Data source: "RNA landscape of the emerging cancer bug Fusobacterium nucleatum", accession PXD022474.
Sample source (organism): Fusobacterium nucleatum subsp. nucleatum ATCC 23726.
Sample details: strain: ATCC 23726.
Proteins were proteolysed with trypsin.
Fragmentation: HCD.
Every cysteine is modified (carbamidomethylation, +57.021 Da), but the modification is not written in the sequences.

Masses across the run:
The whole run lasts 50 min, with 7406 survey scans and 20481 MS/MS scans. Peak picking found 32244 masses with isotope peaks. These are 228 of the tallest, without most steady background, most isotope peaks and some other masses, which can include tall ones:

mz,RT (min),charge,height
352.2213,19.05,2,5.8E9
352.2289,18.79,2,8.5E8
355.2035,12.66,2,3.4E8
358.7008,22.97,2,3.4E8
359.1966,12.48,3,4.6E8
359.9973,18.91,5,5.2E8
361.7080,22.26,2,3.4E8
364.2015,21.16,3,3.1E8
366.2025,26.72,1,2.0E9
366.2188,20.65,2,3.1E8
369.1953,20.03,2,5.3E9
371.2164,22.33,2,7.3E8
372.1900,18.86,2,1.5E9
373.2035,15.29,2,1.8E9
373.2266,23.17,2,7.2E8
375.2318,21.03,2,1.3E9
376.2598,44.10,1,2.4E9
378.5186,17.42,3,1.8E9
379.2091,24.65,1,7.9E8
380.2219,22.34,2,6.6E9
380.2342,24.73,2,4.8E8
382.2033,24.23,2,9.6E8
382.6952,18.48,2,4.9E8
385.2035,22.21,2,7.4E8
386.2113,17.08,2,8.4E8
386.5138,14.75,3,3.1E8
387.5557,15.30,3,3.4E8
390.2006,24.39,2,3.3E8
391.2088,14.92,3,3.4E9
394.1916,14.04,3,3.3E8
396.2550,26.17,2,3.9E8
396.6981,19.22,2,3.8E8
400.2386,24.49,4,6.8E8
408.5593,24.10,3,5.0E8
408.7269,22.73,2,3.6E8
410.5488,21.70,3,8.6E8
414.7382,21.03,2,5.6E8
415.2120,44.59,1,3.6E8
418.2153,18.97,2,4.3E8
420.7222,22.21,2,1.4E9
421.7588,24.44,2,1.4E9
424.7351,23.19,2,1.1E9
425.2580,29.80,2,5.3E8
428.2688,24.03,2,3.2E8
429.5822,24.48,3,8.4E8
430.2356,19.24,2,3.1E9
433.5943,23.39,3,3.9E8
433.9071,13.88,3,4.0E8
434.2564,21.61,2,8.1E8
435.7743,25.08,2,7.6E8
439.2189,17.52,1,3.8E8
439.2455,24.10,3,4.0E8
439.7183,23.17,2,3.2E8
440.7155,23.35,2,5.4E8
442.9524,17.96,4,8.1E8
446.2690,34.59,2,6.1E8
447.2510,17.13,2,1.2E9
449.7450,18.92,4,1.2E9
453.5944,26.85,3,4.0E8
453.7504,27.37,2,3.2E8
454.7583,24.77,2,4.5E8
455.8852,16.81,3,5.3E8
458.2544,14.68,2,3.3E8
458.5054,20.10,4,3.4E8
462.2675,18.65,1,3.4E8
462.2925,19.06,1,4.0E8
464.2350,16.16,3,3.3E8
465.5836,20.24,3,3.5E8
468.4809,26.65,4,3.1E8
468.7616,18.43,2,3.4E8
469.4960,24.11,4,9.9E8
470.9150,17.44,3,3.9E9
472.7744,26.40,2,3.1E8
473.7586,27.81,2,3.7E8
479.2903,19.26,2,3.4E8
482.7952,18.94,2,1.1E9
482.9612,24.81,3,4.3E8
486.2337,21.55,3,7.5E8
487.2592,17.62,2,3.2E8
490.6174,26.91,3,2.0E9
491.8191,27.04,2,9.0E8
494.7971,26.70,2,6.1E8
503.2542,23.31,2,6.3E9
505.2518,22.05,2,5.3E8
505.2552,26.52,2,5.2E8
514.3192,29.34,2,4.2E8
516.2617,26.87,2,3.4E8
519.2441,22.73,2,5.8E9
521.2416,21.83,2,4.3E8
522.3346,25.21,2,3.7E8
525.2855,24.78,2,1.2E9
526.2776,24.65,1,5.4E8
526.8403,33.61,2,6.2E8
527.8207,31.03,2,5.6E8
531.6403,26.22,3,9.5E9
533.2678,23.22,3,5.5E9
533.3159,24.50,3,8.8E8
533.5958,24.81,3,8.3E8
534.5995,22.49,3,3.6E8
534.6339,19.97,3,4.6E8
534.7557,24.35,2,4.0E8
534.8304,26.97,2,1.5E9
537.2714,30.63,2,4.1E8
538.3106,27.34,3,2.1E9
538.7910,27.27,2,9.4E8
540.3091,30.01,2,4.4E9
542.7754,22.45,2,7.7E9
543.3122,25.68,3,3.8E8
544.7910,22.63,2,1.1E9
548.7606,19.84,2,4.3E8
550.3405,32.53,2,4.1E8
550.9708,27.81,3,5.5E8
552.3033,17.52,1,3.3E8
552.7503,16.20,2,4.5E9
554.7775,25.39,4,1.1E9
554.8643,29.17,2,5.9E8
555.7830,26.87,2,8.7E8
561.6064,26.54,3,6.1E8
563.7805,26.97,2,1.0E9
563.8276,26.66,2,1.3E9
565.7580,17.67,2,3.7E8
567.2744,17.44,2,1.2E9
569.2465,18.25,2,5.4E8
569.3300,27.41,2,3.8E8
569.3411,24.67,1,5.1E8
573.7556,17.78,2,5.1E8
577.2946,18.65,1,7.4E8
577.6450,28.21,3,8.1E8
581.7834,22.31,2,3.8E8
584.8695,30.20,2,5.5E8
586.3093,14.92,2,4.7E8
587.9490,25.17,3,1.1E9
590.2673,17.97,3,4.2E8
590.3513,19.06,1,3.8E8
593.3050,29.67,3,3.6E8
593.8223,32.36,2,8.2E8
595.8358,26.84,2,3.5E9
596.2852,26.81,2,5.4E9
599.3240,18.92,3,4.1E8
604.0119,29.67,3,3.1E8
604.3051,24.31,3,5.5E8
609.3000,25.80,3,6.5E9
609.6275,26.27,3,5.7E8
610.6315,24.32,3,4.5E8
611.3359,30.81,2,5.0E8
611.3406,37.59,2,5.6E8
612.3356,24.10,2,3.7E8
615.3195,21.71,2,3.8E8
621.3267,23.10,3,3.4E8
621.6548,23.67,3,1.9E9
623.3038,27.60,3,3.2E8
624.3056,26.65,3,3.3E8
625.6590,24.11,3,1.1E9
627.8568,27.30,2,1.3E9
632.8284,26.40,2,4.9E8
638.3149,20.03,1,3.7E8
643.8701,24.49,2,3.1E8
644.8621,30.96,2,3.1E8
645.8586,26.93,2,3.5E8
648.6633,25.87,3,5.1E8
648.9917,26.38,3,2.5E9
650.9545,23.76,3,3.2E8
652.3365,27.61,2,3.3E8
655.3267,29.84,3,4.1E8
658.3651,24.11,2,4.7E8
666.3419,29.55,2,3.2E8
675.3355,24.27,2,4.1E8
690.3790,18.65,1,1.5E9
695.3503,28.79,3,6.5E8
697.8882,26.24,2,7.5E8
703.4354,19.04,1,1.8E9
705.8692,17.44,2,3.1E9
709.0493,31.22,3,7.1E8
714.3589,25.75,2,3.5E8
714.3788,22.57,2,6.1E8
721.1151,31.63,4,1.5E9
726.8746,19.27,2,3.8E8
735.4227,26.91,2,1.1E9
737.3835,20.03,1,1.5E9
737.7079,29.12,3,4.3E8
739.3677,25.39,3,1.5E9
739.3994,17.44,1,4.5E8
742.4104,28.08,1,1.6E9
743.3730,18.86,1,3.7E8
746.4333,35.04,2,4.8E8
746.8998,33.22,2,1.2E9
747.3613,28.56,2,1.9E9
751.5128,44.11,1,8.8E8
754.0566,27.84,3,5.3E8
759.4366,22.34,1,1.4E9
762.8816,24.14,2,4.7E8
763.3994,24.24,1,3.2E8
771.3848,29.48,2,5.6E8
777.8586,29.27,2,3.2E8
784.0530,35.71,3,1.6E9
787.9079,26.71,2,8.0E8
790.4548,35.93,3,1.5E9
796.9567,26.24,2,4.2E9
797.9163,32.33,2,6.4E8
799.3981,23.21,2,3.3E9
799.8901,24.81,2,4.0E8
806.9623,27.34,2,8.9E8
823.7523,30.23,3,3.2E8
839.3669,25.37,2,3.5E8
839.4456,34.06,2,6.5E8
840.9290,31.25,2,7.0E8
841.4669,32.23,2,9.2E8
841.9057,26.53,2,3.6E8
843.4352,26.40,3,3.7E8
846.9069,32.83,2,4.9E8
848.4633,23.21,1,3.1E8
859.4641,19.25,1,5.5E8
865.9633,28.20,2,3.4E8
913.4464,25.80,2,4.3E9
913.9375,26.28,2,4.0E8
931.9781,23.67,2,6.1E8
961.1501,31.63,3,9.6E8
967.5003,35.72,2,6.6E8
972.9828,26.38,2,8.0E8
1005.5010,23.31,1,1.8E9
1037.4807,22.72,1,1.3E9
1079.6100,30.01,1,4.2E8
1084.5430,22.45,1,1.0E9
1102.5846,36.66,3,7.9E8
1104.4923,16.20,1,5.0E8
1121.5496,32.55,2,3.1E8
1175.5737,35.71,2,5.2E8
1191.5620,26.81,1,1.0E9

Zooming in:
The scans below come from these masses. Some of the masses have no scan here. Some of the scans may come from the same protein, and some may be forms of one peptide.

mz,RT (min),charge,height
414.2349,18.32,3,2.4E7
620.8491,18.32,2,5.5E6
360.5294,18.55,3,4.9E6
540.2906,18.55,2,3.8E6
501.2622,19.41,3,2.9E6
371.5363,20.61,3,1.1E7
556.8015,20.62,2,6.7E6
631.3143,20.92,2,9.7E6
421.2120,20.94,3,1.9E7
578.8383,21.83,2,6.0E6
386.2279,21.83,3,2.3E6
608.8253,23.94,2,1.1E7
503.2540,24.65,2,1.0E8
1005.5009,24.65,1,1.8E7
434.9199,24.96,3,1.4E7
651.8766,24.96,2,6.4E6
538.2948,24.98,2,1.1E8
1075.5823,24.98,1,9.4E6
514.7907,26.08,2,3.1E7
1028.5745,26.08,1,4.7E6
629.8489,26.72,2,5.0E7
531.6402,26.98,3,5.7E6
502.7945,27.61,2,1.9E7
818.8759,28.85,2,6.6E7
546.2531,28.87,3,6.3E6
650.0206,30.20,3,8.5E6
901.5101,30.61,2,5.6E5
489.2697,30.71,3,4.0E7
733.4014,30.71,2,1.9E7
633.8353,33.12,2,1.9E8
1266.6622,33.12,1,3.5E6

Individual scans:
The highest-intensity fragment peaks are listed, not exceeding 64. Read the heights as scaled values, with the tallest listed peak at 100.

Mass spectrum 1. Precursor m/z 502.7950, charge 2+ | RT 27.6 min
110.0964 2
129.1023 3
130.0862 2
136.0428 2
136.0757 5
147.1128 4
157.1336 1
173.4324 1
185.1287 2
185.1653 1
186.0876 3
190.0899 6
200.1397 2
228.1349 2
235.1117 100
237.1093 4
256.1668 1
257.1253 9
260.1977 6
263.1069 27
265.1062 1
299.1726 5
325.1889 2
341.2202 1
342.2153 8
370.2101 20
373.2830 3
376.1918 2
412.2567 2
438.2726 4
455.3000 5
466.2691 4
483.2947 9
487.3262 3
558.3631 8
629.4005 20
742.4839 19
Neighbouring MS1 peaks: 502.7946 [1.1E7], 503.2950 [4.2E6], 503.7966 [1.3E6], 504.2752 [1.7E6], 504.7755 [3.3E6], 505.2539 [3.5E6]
Call: KALDM[Oxidation]GIIK (confidence 0.60)
Protein: DUF2207 domain-containing protein (HMPREF0397_0905, D5RCH0), if the peptide is right
What each peak is: 129.10 -> y1-H2O | 130.09 -> y1-NH3 | 147.11 -> y1 | 200.14 -> b2 | 260.20 -> y2 | 373.28 -> y3

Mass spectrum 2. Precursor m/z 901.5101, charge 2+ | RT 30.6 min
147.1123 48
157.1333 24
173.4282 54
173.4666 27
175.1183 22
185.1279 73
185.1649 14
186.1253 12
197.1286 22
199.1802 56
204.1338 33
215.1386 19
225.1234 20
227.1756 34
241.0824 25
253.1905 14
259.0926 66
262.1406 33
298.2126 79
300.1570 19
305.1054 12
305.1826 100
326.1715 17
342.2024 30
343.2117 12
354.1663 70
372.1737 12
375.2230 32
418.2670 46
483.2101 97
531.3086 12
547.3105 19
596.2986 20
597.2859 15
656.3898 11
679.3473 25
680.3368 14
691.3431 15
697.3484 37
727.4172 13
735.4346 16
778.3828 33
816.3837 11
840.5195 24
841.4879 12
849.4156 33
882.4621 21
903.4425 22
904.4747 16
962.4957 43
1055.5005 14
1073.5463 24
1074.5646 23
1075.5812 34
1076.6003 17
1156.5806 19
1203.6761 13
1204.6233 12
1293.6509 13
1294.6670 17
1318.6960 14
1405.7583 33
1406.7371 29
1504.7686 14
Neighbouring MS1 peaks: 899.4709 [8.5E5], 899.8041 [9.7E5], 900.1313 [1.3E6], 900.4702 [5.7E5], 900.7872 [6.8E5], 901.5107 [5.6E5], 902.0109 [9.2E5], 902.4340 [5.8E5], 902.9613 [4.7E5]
Call: ALLVSDKILASCGVLDK (confidence 0.99)
Protein: Alcohol dehydrogenase, iron-dependent (HMPREF0397_0443, D5RB58)
What each peak is: 147.11 -> y1 | 157.13 -> a2 | 185.13 -> b2 | 262.14 -> y2 | 298.21 -> b3 | 375.22 -> y3 | 531.31 -> y5 | 691.34 -> y6 | 778.38 -> y7 | 840.52 -> b8 | 849.42 -> y8 | 962.50 -> y9 | 1075.58 -> y10 | 1203.68 -> y11 | 1318.70 -> y12

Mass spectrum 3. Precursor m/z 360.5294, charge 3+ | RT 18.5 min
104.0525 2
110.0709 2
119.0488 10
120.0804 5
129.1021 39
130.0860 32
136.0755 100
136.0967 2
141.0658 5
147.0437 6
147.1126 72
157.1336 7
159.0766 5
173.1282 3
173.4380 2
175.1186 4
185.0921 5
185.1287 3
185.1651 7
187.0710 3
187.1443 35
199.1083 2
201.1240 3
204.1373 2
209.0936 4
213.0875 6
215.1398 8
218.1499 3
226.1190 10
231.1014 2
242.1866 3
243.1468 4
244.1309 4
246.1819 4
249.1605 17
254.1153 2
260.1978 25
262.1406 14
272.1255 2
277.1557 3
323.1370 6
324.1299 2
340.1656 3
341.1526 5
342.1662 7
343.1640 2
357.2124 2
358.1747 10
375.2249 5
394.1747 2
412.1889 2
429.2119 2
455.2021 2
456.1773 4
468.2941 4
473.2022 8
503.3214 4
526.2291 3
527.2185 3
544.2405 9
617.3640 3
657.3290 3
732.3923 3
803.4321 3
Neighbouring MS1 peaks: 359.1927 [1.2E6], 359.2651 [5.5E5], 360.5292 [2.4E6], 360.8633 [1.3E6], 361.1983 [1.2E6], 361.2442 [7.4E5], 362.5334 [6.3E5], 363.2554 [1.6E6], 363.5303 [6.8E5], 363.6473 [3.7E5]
Call: YLADNKDIK (confidence 0.99)
Protein: DUF1858 domain-containing protein (HMPREF0397_1696, D5RER1)
What each peak is: 129.10 -> y1-H2O | 130.09 -> y1-NH3 | 136.08 -> Y immonium | 147.11 -> y1 | 157.13 -> internal-LA-CO | 159.08 -> internal-AD-CO | 185.13 -> internal-LA | 187.07 -> internal-AD | 242.19 -> y2-H2O | 243.15 -> internal-NK | 244.13 -> internal-KD | 249.16 -> a2 | 260.20 -> y2 | 277.16 -> b2 | 357.21 -> y3-H2O | 358.17 -> internal-DNK | 375.22 -> y3 | 429.21 -> internal-ADNK | 473.20 -> internal-DNKD | 503.32 -> y4 | 617.36 -> y5 | 732.39 -> y6 | 803.43 -> y7

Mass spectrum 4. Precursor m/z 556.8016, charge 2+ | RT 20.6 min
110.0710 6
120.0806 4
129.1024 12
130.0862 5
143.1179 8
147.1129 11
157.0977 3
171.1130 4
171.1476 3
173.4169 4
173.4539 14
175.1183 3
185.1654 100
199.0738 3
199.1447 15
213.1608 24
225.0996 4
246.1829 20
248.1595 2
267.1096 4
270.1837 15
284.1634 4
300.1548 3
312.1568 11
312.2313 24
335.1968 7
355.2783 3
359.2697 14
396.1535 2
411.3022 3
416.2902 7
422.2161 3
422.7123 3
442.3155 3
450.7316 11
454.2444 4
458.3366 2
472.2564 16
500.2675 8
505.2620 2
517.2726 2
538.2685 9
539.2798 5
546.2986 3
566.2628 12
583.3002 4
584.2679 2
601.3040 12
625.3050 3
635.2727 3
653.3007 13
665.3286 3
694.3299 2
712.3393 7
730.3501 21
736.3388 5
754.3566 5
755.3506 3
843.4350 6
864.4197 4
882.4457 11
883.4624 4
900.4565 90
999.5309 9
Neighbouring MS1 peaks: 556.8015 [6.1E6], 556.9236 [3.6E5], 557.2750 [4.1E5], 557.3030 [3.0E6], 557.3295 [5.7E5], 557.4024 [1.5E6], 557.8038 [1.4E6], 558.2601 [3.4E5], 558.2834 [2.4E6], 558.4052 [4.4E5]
Call: LVGLEEHSTK (confidence 0.99)
Protein: Spermidine/putrescine import ATP-binding protein PotA (potA, Q8RI39)
What each peak is: 110.07 -> H immonium | 129.10 -> y1-H2O | 130.09 -> y1-NH3 | 147.11 -> y1 | 157.10 -> internal-VG | 171.11 -> internal-GL | 185.17 -> a2 | 213.16 -> b2 | 225.10 -> internal-HS | 248.16 -> y2 | 270.18 -> b3 | 335.20 -> y3 | 396.15 -> internal-EEH | 422.22 -> y7^2 | 450.73 -> y8^2 | 454.24 -> y4-H2O | 472.26 -> y4 | 500.27 -> y9^2 | 583.30 -> y5-H2O | 584.27 -> y5-NH3 | 601.30 -> y5 | 712.34 -> y6-H2O | 730.35 -> y6 | 843.44 -> y7 | 882.45 -> y8-H2O | 900.46 -> y8 | 999.53 -> y9

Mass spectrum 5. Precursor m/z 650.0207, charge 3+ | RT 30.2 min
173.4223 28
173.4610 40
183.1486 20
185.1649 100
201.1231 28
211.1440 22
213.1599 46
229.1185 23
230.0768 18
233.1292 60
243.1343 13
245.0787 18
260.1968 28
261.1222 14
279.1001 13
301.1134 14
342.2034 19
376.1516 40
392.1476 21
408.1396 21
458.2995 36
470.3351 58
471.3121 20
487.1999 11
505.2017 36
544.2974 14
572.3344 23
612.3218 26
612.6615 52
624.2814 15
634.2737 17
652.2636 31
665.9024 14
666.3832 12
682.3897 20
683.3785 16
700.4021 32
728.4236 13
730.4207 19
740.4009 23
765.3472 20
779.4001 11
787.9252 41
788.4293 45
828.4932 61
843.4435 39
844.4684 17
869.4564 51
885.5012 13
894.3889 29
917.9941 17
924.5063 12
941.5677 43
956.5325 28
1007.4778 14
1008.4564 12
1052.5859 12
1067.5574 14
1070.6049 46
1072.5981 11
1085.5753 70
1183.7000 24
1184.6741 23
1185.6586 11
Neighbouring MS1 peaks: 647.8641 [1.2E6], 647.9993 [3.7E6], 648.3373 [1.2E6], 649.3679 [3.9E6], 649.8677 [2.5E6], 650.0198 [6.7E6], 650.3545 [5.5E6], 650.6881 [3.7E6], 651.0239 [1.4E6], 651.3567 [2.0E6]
Call: IPYDEFLEIKQNPTIK (confidence 0.99)
Protein: Alcohol dehydrogenase, iron-dependent (HMPREF0397_0443, D5RB58)
What each peak is: 183.15 -> a2 | 211.14 -> b2 | 260.20 -> y2 | 376.15 -> internal-PYD | 392.15 -> internal-DEF | 408.14 -> internal-YDE | 458.30 -> y4 | 572.33 -> y5 | 612.32 -> y15^3 | 612.66 -> y15^3 isotope | 652.26 -> internal-PYDEF | 665.90 -> y11^2 | 682.39 -> y6-H2O | 683.38 -> y6-NH3 | 700.40 -> y6 | 730.42 -> y12^2 | 765.35 -> b6 | 779.40 -> y13-NH3^2 | 787.93 -> y13^2 | 788.43 -> y13^2 isotope | 828.49 -> y7 | 869.46 -> y14^2 | 917.99 -> y15^2 | 941.57 -> y8 | 1007.48 -> b8 | 1070.60 -> y9 | 1183.70 -> y10

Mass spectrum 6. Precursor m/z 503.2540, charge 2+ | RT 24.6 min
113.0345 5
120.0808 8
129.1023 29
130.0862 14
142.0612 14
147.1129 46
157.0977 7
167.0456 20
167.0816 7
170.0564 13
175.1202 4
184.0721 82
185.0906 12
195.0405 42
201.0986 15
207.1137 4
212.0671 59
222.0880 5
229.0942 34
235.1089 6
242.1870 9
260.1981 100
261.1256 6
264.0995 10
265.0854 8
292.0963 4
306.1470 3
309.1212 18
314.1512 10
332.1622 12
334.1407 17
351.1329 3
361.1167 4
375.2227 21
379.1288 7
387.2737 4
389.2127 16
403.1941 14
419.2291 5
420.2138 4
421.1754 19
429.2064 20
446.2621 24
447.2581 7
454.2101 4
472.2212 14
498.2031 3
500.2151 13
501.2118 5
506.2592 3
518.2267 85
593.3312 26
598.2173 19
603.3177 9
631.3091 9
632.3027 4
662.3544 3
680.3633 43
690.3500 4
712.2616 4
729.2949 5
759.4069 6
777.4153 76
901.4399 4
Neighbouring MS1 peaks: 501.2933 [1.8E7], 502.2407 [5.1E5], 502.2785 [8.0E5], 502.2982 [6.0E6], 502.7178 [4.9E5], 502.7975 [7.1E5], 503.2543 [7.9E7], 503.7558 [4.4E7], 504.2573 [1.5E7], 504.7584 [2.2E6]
Call: NNPSFADIK (confidence 0.99)
Protein: Alcohol dehydrogenase, iron-dependent (HMPREF0397_0443, D5RB58)
What each peak is: 120.08 -> F immonium | 129.10 -> y1-H2O | 130.09 -> y1-NH3 | 147.11 -> y1 | 157.10 -> internal-PS-CO | 167.08 -> internal-PS-H2O | 185.09 -> internal-PS | 201.10 -> a2 | 207.11 -> internal-SF-CO | 212.07 -> b2-NH3 | 229.09 -> b2 | 235.11 -> internal-SF | 242.19 -> y2-H2O | 260.20 -> y2 | 306.15 -> internal-SFA | 309.12 -> b3-NH3 | 314.15 -> internal-PSF-H2O | 332.16 -> internal-PSF | 334.14 -> internal-FAD | 375.22 -> y3 | 389.21 -> y7^2 | 421.18 -> internal-SFAD | 446.26 -> y4 | 518.23 -> internal-PSFAD | 593.33 -> y5 | 631.31 -> internal-PSFADI | 662.35 -> y6-H2O | 680.36 -> y6 | 759.41 -> y7-H2O | 777.42 -> y7

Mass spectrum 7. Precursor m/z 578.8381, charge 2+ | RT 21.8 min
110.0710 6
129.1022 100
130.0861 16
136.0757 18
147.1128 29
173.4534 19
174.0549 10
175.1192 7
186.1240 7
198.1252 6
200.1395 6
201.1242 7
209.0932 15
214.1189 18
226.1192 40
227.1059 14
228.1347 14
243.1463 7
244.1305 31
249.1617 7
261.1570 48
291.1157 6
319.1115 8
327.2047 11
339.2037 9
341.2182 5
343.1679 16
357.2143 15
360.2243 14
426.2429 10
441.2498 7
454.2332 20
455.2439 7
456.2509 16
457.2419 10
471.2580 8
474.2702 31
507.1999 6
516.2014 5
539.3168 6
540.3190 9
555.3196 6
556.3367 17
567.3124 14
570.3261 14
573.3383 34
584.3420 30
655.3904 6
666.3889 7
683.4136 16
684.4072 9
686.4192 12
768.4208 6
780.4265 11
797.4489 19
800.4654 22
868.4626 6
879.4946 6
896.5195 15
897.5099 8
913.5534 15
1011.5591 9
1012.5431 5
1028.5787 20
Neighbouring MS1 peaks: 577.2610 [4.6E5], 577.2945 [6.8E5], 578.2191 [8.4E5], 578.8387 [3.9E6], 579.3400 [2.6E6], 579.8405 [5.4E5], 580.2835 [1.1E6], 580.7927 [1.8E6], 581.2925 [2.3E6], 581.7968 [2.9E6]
Call: KDINIVNVNK (confidence 0.99)
Protein: Spermidine/putrescine import ATP-binding protein PotA (potA, Q8RI39)
What each peak is: 129.10 -> y1-H2O | 130.09 -> y1-NH3 | 147.11 -> y1 | 186.12 -> internal-VN-CO | 200.14 -> internal-IN-CO | 214.12 -> internal-VN | 226.12 -> b2-H2O | 227.11 -> b2-NH3 | 228.13 -> internal-IN | 243.15 -> y2-H2O | 244.13 -> b2 | 261.16 -> y2 | 327.20 -> internal-NIV | 339.20 -> b3-H2O | 341.22 -> internal-INI | 357.21 -> b3 | 360.22 -> y3 | 441.25 -> internal-NIVN | 454.23 -> b4-NH3 | 457.24 -> y4-NH3 | 471.26 -> b4 | 474.27 -> y4 | 567.31 -> b5-NH3 | 570.33 -> precursor-NH3^2 | 573.34 -> y5 | 584.34 -> b5 | 666.39 -> b6-NH3 | 683.41 -> b6 | 686.42 -> y6 | 780.43 -> b7-NH3 | 797.45 -> b7 | 800.47 -> y7 | 879.49 -> b8-NH3 | 896.52 -> b8 | 913.55 -> y8 | 1011.56 -> y9-NH3 | 1028.58 -> y9

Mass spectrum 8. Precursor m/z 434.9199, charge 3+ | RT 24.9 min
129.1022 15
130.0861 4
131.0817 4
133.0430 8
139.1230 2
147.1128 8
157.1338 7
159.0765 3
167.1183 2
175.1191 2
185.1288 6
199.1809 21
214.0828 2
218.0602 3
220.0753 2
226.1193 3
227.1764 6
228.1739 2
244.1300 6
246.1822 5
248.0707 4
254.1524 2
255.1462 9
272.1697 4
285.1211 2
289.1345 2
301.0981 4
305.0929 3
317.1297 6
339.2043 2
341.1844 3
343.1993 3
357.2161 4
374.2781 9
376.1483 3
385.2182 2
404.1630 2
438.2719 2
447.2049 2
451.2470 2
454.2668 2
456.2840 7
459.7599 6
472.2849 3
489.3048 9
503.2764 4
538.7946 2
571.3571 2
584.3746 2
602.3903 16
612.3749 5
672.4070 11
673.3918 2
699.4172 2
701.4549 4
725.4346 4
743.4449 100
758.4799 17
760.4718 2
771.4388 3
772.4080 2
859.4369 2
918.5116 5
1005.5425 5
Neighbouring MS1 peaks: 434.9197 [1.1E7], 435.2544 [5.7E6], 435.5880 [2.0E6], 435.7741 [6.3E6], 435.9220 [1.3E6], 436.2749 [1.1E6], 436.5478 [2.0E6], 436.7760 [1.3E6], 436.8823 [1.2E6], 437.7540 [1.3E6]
Call: ILASCGVLDKVK (confidence 0.99)
Protein: Alcohol dehydrogenase, iron-dependent (HMPREF0397_0443, D5RB58)
What each peak is: 129.10 -> y1-H2O | 130.09 -> y1-NH3 | 133.04 -> C(cam) immonium | 147.11 -> y1 | 199.18 -> a2 | 227.18 -> b2 | 228.17 -> y2-H2O | 246.18 -> y2 | 305.09 -> internal-SCG | 317.13 -> internal-CGV | 343.20 -> internal-DKV | 357.22 -> internal-LDK | 374.28 -> y3 | 404.16 -> internal-SCGV | 451.25 -> y8-NH3^2 | 456.28 -> internal-VLDK | 459.76 -> y8^2 | 489.30 -> y4 | 503.28 -> y9^2 | 538.79 -> y10^2 | 584.37 -> y5-H2O | 602.39 -> y5 | 701.45 -> y6 | 758.48 -> y7 | 918.51 -> y8 | 1005.54 -> y9

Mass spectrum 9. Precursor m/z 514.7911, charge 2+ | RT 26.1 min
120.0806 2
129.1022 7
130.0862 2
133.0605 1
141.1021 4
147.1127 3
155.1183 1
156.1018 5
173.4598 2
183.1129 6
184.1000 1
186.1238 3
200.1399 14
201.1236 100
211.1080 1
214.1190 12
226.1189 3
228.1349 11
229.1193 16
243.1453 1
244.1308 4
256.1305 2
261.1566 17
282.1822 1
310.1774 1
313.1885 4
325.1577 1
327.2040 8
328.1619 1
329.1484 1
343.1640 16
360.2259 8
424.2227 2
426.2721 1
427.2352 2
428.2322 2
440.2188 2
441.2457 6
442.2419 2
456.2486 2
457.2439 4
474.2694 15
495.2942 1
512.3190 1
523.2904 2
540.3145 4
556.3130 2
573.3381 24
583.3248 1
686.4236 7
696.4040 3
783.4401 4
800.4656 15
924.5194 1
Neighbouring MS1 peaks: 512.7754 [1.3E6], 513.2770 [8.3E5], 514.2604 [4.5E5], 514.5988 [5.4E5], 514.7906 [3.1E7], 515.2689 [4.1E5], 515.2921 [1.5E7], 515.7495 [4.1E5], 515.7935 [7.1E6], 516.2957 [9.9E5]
Against scan 7, this peptide measures about 128.09 Da lighter. Shared peaks include scan 7's y1, y2, y3, y4, y5, y6 and y7. Moved by the same mass: scan 7's b3 to 229.12 (b2 here), b4 to 343.16 (b3 here), b5 to 456.25 (b4 here).
Call: DINIVNVNK (confidence 0.99)
Protein: Spermidine/putrescine import ATP-binding protein PotA (potA, Q8RI39)
What each peak is: 129.10 -> y1-H2O | 130.09 -> y1-NH3 | 147.11 -> y1 | 186.12 -> internal-VN-CO | 200.14 -> internal-IN-CO | 201.12 -> a2 | 211.11 -> b2-H2O | 214.12 -> internal-VN | 228.13 -> internal-IN | 229.12 -> b2 | 243.15 -> y2-H2O | 244.13 -> y2-NH3 | 261.16 -> y2 | 313.19 -> internal-VNV | 327.20 -> internal-NIV | 328.16 -> internal-NVN | 343.16 -> b3 | 360.23 -> y3 | 426.27 -> internal-IVNV | 427.24 -> internal-VNVN | 441.25 -> internal-NIVN | 456.25 -> b4 | 457.24 -> y4-NH3 | 474.27 -> y4 | 556.31 -> y5-NH3 | 573.34 -> y5 | 686.42 -> y6 | 783.44 -> y7-NH3 | 800.47 -> y7

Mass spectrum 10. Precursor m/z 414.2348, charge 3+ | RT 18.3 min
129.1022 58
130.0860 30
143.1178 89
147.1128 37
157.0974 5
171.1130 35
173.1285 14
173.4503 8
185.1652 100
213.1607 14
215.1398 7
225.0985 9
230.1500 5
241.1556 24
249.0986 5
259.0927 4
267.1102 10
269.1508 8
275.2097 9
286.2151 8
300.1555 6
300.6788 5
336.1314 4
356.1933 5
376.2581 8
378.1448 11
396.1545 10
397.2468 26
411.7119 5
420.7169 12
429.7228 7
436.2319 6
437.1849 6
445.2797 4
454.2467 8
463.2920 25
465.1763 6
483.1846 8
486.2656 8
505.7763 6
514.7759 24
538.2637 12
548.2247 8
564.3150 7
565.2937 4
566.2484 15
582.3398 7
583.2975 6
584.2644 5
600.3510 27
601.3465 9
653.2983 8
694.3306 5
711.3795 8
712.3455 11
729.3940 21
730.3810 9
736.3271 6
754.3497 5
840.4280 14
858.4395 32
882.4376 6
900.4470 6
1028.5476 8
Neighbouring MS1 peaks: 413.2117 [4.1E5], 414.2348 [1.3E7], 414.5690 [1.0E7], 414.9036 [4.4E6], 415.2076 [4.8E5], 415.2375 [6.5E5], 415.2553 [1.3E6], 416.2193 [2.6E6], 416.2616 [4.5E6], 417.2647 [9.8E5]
Against scan 4, this peptide measures about 128.09 Da heavier. Recurring here: scan 4's b2 and y1. Shifted by that mass: scan 4's y2 to 376.26 (y3 here), y3 to 463.29 (y4 here), y4 to 600.35 (y5 here), y5 to 729.39 (y6 here), y6 to 858.44 (y7 here).
Call: LVGLEEHSTKK (confidence 0.99)
Protein: Spermidine/putrescine import ATP-binding protein PotA (potA, Q8RI39)
What each peak is: 129.10 -> y1-H2O | 130.09 -> y1-NH3 | 143.12 -> internal-GL-CO | 147.11 -> y1 | 157.10 -> internal-VG | 171.11 -> internal-GL | 185.17 -> a2 | 213.16 -> b2 | 225.10 -> internal-HS | 230.15 -> internal-TK | 249.10 -> internal-EH-H2O | 259.09 -> internal-EE | 267.11 -> internal-EH | 275.21 -> y2 | 300.16 -> internal-GLE | 300.68 -> y5^2 | 356.19 -> y6-H2O^2 | 376.26 -> y3 | 378.14 -> internal-EEH-H2O | 396.15 -> internal-EEH | 420.72 -> y7-H2O^2 | 429.72 -> y7^2 | 445.28 -> y4-H2O | 454.25 -> internal-HSTK | 463.29 -> y4 | 483.18 -> internal-EEHS | 486.27 -> y8^2 | 514.78 -> y9^2 | 564.32 -> y10^2 | 582.34 -> y5-H2O | 600.35 -> y5 | 711.38 -> y6-H2O | 729.39 -> y6 | 840.43 -> y7-H2O | 858.44 -> y7 | 1028.55 -> y9

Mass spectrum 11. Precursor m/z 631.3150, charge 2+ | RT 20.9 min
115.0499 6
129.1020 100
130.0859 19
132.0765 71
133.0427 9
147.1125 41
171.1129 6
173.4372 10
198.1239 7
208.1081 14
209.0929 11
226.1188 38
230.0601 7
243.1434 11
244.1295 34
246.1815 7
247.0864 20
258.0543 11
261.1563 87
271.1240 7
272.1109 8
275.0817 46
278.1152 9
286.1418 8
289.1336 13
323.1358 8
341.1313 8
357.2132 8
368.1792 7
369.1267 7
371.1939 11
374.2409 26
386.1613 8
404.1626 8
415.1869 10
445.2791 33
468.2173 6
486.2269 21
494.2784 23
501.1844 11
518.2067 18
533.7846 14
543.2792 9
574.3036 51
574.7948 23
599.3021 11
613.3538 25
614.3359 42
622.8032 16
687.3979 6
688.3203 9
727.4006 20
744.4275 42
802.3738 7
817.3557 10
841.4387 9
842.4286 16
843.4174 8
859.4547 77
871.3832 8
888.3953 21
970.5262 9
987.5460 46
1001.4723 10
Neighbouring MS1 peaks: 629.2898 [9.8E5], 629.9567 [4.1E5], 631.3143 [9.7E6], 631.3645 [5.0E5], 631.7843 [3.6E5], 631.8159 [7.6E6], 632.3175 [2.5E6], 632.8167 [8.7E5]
Call: NCKDGLEALNK (confidence 0.99)
Protein: Alcohol dehydrogenase, iron-dependent (HMPREF0397_0443, D5RB58)
What each peak is: 129.10 -> y1-H2O | 130.09 -> y1-NH3 | 133.04 -> C(cam) immonium | 147.11 -> y1 | 171.11 -> internal-GL | 244.13 -> y2-NH3 | 247.09 -> a2 | 258.05 -> b2-NH3 | 261.16 -> y2 | 275.08 -> b2 | 286.14 -> internal-DGL | 289.13 -> internal-CK | 357.21 -> y3-NH3 | 371.19 -> internal-GLEA | 374.24 -> y3 | 404.16 -> internal-CKD | 415.19 -> internal-DGLE | 445.28 -> y4 | 494.28 -> y9^2 | 501.18 -> b4-NH3 | 518.21 -> b4 | 574.30 -> y10^2 | 622.80 -> precursor-NH3^2 | 687.40 -> y6 | 688.32 -> b6 | 727.40 -> y7-NH3 | 744.43 -> y7 | 817.36 -> b7 | 841.44 -> y8-H2O | 842.43 -> y8-NH3 | 859.45 -> y8 | 888.40 -> b8 | 970.53 -> y9-NH3 | 987.55 -> y9 | 1001.47 -> b9

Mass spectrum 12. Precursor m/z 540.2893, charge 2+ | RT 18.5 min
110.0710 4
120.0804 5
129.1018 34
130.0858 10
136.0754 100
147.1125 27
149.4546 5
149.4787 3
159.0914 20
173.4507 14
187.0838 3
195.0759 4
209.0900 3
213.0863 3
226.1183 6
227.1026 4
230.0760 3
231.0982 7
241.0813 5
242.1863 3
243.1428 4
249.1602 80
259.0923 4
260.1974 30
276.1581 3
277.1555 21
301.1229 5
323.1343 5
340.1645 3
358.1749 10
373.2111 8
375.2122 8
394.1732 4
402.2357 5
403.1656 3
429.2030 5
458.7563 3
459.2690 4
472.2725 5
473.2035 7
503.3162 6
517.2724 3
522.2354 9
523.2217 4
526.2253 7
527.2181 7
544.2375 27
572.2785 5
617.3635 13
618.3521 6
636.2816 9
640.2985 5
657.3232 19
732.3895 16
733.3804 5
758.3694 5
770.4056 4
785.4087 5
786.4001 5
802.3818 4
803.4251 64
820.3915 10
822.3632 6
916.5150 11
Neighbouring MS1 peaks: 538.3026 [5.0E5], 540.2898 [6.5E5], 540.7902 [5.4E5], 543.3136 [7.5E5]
The same neutral mass as scan 3, at another charge and at about the same time. The peaks in common include scan 3's b2, y1, y2, y4, y5, y6 and y7.
Call: YLADNKDIK (confidence 0.99)
Protein: DUF1858 domain-containing protein (HMPREF0397_1696, D5RER1)
What each peak is: 129.10 -> y1-H2O | 130.09 -> y1-NH3 | 136.08 -> Y immonium | 147.11 -> y1 | 230.08 -> internal-DN | 242.19 -> y2-H2O | 249.16 -> a2 | 260.20 -> y2 | 277.16 -> b2 | 358.17 -> internal-DNK | 458.76 -> y8^2 | 473.20 -> internal-DNKD | 503.32 -> y4 | 617.36 -> y5 | 732.39 -> y6 | 785.41 -> y7-H2O | 786.40 -> y7-NH3 | 802.38 -> b7-H2O | 803.43 -> y7 | 820.39 -> b7 | 916.52 -> y8

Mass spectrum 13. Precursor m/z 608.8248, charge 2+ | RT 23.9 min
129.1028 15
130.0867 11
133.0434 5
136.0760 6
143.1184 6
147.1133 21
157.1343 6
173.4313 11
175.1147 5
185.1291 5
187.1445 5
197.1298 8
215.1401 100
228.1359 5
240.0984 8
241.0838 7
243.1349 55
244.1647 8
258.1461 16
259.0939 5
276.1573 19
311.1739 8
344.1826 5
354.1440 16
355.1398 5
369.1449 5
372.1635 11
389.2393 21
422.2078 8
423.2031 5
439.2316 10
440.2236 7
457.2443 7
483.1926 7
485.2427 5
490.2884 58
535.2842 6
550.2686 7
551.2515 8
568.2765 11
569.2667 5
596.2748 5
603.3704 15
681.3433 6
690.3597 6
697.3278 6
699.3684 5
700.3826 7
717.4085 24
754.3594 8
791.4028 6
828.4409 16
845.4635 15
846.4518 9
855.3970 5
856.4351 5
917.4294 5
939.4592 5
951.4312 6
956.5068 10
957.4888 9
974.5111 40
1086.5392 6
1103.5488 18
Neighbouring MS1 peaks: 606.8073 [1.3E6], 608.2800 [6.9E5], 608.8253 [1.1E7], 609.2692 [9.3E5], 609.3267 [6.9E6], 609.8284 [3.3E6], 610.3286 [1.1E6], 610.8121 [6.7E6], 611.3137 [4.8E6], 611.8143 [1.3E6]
Call: LEEQNITLEK (confidence 0.99)
Protein: DUF1858 domain-containing protein (HMPREF0397_1696, D5RER1)
What each peak is: 129.10 -> y1-H2O | 130.09 -> y1-NH3 | 147.11 -> y1 | 215.14 -> a2 | 228.14 -> internal-NI | 241.08 -> internal-EE-H2O | 243.13 -> b2 | 258.15 -> y2-H2O | 259.09 -> internal-EE | 276.16 -> y2 | 344.18 -> a3 | 389.24 -> y3 | 490.29 -> y4 | 596.27 -> b5-H2O | 603.37 -> y5 | 700.38 -> y6-NH3 | 717.41 -> y6 | 828.44 -> y7-NH3 | 845.46 -> y7 | 956.51 -> y8-H2O | 957.49 -> y8-NH3 | 974.51 -> y8 | 1086.54 -> y9-NH3 | 1103.55 -> y9

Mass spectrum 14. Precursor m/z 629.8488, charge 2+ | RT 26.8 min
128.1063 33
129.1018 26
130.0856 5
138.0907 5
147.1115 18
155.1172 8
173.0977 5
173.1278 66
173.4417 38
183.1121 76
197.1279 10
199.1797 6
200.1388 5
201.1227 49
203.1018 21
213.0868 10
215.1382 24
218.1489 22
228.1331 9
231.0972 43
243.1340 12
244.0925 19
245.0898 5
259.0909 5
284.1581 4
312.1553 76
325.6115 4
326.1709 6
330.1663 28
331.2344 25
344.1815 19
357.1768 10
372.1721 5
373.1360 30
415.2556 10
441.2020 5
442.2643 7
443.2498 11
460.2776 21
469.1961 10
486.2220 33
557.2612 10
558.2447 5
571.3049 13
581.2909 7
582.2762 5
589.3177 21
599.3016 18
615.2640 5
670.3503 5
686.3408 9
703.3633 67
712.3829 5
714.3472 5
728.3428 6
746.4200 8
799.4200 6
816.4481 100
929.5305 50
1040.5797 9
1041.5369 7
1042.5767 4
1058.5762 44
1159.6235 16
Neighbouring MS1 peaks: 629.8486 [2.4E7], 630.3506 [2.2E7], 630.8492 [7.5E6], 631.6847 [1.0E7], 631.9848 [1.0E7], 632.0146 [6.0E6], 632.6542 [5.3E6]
Call: VTEIINEELAK (confidence 0.99)
Protein: Spermidine/putrescine import ATP-binding protein PotA (potA, Q8RI39)
What each peak is: 129.10 -> y1-H2O | 130.09 -> y1-NH3 | 147.11 -> y1 | 173.13 -> a2 | 183.11 -> b2-H2O | 200.14 -> y2-H2O | 201.12 -> b2 | 203.10 -> internal-TE-CO | 213.09 -> internal-TE-H2O | 215.14 -> internal-EI-CO | 218.15 -> y2 | 228.13 -> internal-IN | 231.10 -> internal-TE | 243.13 -> internal-EI | 244.09 -> internal-NE | 259.09 -> internal-EE | 312.16 -> b3-H2O | 326.17 -> internal-TEI-H2O | 330.17 -> b3 | 331.23 -> y3 | 344.18 -> internal-TEI | 357.18 -> internal-INE | 373.14 -> internal-NEE | 415.26 -> a4 | 442.26 -> y4-H2O | 443.25 -> b4 | 460.28 -> y4 | 486.22 -> internal-INEE | 571.30 -> y5-H2O | 589.32 -> y5 | 686.34 -> y6-NH3 | 703.36 -> y6 | 799.42 -> b7 | 816.45 -> y7 | 929.53 -> y8 | 1041.54 -> b9 | 1058.58 -> y9 | 1159.62 -> y10

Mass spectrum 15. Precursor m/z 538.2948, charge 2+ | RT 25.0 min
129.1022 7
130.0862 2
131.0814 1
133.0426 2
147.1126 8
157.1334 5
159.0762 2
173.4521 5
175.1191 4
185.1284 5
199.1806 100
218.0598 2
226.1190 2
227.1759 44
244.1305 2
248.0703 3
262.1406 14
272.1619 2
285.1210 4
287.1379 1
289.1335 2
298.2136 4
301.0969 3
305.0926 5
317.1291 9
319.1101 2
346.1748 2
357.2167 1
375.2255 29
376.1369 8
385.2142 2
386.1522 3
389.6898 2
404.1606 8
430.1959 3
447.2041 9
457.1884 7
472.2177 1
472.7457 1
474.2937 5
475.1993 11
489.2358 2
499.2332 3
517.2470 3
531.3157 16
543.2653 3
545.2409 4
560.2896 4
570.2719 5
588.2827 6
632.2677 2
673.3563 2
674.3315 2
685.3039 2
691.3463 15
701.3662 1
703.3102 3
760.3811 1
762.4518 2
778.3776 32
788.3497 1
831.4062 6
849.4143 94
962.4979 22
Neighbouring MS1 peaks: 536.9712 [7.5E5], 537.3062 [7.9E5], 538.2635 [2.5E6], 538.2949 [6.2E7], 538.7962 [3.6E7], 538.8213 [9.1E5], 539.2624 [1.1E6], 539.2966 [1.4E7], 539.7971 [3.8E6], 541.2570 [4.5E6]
Compared with scan 8, the neutral mass is about 227.16 Da lighter. Shared peaks include that scan's b2 and y1. Shifted by that mass: that scan's y4 to 262.14 (y2 here), y5 to 375.23 (y3 here), y6 to 474.29 (y4 here), y7 to 531.32 (y5 here), y8 to 691.35 (y6 here).
Call: ILASCGVLDK (confidence 0.99)
Protein: Alcohol dehydrogenase, iron-dependent (HMPREF0397_0443, D5RB58)
What each peak is: 129.10 -> y1-H2O | 130.09 -> y1-NH3 | 131.08 -> internal-AS-CO | 133.04 -> C(cam) immonium | 147.11 -> y1 | 157.13 -> internal-LA-CO | 159.08 -> internal-AS | 185.13 -> internal-LA | 199.18 -> a2 | 218.06 -> internal-CG | 227.18 -> b2 | 244.13 -> y2-H2O | 248.07 -> internal-SC | 262.14 -> y2 | 272.16 -> internal-LAS | 298.21 -> b3 | 301.10 -> internal-ASC-H2O | 305.09 -> internal-SCG | 317.13 -> internal-CGV | 319.11 -> internal-ASC | 346.17 -> y6^2 | 357.22 -> y3-H2O | 375.23 -> y3 | 389.69 -> y7^2 | 404.16 -> internal-SCGV | 472.75 -> y9-H2O^2 | 474.29 -> y4 | 531.32 -> y5 | 691.35 -> y6 | 701.37 -> b7 | 778.38 -> y7 | 831.41 -> y8-H2O | 849.41 -> y8 | 962.50 -> y9

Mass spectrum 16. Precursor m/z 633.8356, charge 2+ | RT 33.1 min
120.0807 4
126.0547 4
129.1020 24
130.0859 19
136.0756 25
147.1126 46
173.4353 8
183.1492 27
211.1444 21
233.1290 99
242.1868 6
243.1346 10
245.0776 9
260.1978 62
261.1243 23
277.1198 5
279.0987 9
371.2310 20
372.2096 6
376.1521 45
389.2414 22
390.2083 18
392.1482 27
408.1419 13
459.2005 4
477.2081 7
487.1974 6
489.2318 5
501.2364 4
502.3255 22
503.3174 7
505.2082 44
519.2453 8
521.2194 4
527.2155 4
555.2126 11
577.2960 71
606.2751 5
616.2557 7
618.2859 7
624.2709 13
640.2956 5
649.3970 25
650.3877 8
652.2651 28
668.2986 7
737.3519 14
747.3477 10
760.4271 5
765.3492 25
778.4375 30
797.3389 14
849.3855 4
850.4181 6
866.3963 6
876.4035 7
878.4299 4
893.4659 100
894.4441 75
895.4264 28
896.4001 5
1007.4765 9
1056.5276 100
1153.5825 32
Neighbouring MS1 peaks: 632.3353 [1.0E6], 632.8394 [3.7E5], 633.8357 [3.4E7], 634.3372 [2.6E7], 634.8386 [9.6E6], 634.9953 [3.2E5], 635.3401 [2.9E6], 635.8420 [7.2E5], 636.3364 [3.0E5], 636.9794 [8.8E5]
Relative to scan 5, the neutral mass is about 681.38 Da lighter. Shared peaks include that scan's b2, b6, b8 and y2. Moved by the same mass, divided by the ion's charge: scan 5's y7 to 147.11 (y1 here), y10 to 502.33 (y4 here), y15^2 to 577.30 (y9^2 here).
Call: IPYDEFLEIK (confidence 0.99)
Protein: Alcohol dehydrogenase, iron-dependent (HMPREF0397_0443, D5RB58)
What each peak is: 120.08 -> F immonium | 129.10 -> y1-H2O | 130.09 -> y1-NH3 | 136.08 -> Y immonium | 147.11 -> y1 | 183.15 -> a2 | 211.14 -> b2 | 233.13 -> internal-PY-CO | 242.19 -> y2-H2O | 243.13 -> internal-LE | 245.08 -> internal-DE | 260.20 -> y2 | 261.12 -> internal-PY | 277.12 -> internal-EF | 279.10 -> internal-YD | 371.23 -> y3-H2O | 376.15 -> internal-PYD | 389.24 -> y3 | 392.15 -> internal-DEF | 408.14 -> internal-YDE | 489.23 -> b4 | 502.33 -> y4 | 519.25 -> internal-EFLE | 555.21 -> internal-YDEF | 577.30 -> y9^2 | 618.29 -> b5 | 649.40 -> y5 | 652.27 -> internal-PYDEF | 737.35 -> a6 | 760.43 -> y6-H2O | 765.35 -> b6 | 778.44 -> y6 | 878.43 -> b7 | 893.47 -> y7 | 1007.48 -> b8 | 1056.53 -> y8 | 1153.58 -> y9

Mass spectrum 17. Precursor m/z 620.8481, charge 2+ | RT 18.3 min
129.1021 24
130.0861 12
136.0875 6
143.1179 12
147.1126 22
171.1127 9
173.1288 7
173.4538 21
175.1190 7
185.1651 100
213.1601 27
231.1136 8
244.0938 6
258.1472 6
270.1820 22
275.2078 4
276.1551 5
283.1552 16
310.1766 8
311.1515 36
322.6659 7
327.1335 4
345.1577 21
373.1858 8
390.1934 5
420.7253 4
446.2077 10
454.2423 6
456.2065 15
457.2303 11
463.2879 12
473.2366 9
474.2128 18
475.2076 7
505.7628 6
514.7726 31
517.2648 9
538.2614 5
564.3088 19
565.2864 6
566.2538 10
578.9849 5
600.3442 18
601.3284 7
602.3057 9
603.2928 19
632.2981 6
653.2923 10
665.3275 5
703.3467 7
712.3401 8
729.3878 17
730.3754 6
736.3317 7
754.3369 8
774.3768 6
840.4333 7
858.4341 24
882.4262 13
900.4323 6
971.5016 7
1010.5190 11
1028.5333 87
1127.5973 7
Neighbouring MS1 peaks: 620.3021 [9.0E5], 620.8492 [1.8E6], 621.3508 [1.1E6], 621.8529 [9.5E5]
Same neutral mass as scan 10, at another charge and at about the same time. Recurring here: that scan's y2, y4, y5, y6, y7, y9, y9^2 and y10^2.
Call: LVGLEEHSTKK (confidence 0.99)
Protein: Spermidine/putrescine import ATP-binding protein PotA (potA, Q8RI39)
What each peak is: 129.10 -> y1-H2O | 130.09 -> y1-NH3 | 143.12 -> internal-GL-CO | 147.11 -> y1 | 171.11 -> internal-GL | 185.17 -> a2 | 213.16 -> b2 | 270.18 -> b3 | 275.21 -> y2 | 454.24 -> internal-HSTK | 463.29 -> y4 | 505.76 -> y9-H2O^2 | 514.77 -> y9^2 | 564.31 -> y10^2 | 600.34 -> y5 | 729.39 -> y6 | 840.43 -> y7-H2O | 858.43 -> y7 | 971.50 -> y8 | 1010.52 -> y9-H2O | 1028.53 -> y9 | 1127.60 -> y10

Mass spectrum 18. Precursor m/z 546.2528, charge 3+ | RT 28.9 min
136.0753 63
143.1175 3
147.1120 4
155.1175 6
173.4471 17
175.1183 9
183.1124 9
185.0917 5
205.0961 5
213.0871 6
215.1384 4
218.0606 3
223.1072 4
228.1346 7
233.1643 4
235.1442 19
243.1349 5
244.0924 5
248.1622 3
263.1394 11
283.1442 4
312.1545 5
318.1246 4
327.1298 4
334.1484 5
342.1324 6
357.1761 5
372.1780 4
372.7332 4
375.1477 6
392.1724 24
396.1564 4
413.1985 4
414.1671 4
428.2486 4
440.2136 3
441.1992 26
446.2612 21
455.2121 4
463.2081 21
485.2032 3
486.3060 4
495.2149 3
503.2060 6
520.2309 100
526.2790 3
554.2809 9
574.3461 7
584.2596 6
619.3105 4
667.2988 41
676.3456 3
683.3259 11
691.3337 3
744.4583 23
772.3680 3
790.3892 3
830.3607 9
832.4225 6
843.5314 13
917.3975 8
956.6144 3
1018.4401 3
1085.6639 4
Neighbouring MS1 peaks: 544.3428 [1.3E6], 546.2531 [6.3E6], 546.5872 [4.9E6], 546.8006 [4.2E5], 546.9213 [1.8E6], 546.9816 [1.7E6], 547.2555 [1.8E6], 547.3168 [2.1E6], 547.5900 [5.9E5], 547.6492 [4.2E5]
Call: YVLNETSYFGAGCR (confidence 0.99)
Protein: Alcohol dehydrogenase, iron-dependent (HMPREF0397_0443, D5RB58)
What each peak is: 136.08 -> Y immonium | 175.12 -> y1 | 205.10 -> internal-FG | 218.06 -> internal-GC | 228.13 -> internal-LN | 235.14 -> a2 | 244.09 -> internal-NE | 263.14 -> b2 | 318.12 -> y2-NH3 | 334.15 -> y6^2 | 357.18 -> internal-LNE | 375.15 -> y3-NH3 | 392.17 -> y3 | 463.21 -> y4 | 503.21 -> y5-NH3 | 520.23 -> y5 | 619.31 -> b5 | 667.30 -> y6 | 830.36 -> y7 | 917.40 -> y8 | 1018.44 -> y9

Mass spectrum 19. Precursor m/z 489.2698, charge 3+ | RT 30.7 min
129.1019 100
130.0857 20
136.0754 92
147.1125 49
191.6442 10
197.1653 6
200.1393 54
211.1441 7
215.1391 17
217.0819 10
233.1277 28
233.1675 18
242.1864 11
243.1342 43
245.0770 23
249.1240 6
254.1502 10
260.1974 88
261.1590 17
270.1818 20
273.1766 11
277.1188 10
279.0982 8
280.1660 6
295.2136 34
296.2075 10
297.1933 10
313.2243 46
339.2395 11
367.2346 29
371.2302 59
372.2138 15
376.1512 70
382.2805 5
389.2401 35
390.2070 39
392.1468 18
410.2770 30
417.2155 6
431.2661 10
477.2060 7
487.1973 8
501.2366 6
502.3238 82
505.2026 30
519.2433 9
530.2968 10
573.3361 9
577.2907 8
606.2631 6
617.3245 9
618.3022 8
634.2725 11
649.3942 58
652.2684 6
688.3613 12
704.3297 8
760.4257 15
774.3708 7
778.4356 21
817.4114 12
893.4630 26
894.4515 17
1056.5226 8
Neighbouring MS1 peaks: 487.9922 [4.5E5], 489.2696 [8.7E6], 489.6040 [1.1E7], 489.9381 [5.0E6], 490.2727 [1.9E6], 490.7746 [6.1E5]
Relative to scan 16, this peptide measures about 199.13 Da heavier. Recurring here: scan 16's y2, y3, y4, y5, y6, y7, y8 and y9^2. Shifted by that mass: scan 16's b2 to 410.28 (b4 here), b4 to 688.36 (b6 here), b5 to 817.41 (b7 here).
Call: AKIPYDEFLEIK (confidence 0.99)
Protein: Alcohol dehydrogenase, iron-dependent (HMPREF0397_0443, D5RB58)
What each peak is: 129.10 -> y1-H2O | 130.09 -> y1-NH3 | 136.08 -> Y immonium | 147.11 -> y1 | 200.14 -> b2 | 211.14 -> internal-IP | 215.14 -> internal-LE-CO | 217.08 -> internal-DE-CO | 233.17 -> internal-FL-CO | 242.19 -> y2-H2O | 243.13 -> internal-LE | 245.08 -> internal-DE | 249.12 -> internal-EF-CO | 260.20 -> y2 | 261.16 -> internal-FL | 277.12 -> internal-EF | 279.10 -> internal-YD | 295.21 -> b3-H2O | 313.22 -> b3 | 339.24 -> internal-KIP | 371.23 -> y3-H2O | 372.21 -> y3-NH3 | 376.15 -> internal-PYD | 382.28 -> a4 | 389.24 -> y3 | 392.15 -> internal-DEF | 410.28 -> b4 | 502.32 -> y4 | 519.24 -> internal-EFLE | 573.34 -> b5 | 577.29 -> y9^2 | 649.39 -> y5 | 688.36 -> b6 | 760.43 -> y6-H2O | 778.44 -> y6 | 817.41 -> b7 | 893.46 -> y7 | 1056.52 -> y8

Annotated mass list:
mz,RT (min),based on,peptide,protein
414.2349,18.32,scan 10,LVGLEEHSTKK,potA
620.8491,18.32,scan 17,LVGLEEHSTKK,potA
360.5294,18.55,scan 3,YLADNKDIK,DUF1858 domain-containing protein (D5RER1)
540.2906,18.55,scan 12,YLADNKDIK,DUF1858 domain-containing protein (D5RER1)
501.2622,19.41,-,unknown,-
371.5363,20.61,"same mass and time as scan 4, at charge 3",LVGLEEHSTK,potA
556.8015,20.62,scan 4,LVGLEEHSTK,potA
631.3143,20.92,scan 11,NCKDGLEALNK,"Alcohol dehydrogenase, iron-dependent (D5RB58)"
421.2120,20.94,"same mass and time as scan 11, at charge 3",NCKDGLEALNK,"Alcohol dehydrogenase, iron-dependent (D5RB58)"
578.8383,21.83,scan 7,KDINIVNVNK,potA
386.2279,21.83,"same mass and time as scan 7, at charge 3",KDINIVNVNK,potA
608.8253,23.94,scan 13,LEEQNITLEK,DUF1858 domain-containing protein (D5RER1)
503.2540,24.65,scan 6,NNPSFADIK,"Alcohol dehydrogenase, iron-dependent (D5RB58)"
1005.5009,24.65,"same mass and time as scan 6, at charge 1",NNPSFADIK,"Alcohol dehydrogenase, iron-dependent (D5RB58)"
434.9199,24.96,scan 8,ILASCGVLDKVK,"Alcohol dehydrogenase, iron-dependent (D5RB58)"
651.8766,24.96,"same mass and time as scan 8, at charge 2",ILASCGVLDKVK,"Alcohol dehydrogenase, iron-dependent (D5RB58)"
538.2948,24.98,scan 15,ILASCGVLDK,"Alcohol dehydrogenase, iron-dependent (D5RB58)"
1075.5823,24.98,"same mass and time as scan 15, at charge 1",ILASCGVLDK,"Alcohol dehydrogenase, iron-dependent (D5RB58)"
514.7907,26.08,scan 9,DINIVNVNK,potA
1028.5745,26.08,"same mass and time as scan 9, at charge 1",DINIVNVNK,potA
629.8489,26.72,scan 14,VTEIINEELAK,potA
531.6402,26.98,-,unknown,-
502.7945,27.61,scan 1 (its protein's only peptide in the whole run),KALDM[Oxidation]GIIK (uncertain),"DUF2207 domain-containing protein (D5RCH0), if the peptide is right (rests on one peptide)"
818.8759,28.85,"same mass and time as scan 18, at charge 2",YVLNETSYFGAGCR,"Alcohol dehydrogenase, iron-dependent (D5RB58)"
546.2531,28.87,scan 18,YVLNETSYFGAGCR,"Alcohol dehydrogenase, iron-dependent (D5RB58)"
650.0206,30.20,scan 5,IPYDEFLEIKQNPTIK,"Alcohol dehydrogenase, iron-dependent (D5RB58)"
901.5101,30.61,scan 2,ALLVSDKILASCGVLDK,"Alcohol dehydrogenase, iron-dependent (D5RB58)"
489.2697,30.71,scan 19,AKIPYDEFLEIK,"Alcohol dehydrogenase, iron-dependent (D5RB58)"
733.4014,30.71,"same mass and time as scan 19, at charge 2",AKIPYDEFLEIK,"Alcohol dehydrogenase, iron-dependent (D5RB58)"
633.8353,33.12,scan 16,IPYDEFLEIK,"Alcohol dehydrogenase, iron-dependent (D5RB58)"
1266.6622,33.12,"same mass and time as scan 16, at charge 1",IPYDEFLEIK,"Alcohol dehydrogenase, iron-dependent (D5RB58)"

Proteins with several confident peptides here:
- Scans 2, 5, 6, 8, 11, 15, 16, 18 and 19: 9 peptides of Alcohol dehydrogenase, iron-dependent (HMPREF0397_0443, D5RB58). These scans cover residues 4-17, 32-50, 56-84 and 110-118 of its 234 residues.
- Scans 3, 12 and 13: 2 peptides of DUF1858 domain-containing protein (HMPREF0397_1696, D5RER1). These scans cover residues 40-49 and 103-111 of its 392 residues.
- Scans 4, 7, 9, 10, 14 and 17: 5 peptides of Spermidine/putrescine import ATP-binding protein PotA (potA, Q8RI39). These scans cover residues 4-13, 122-132 and 246-256 of its 376 residues.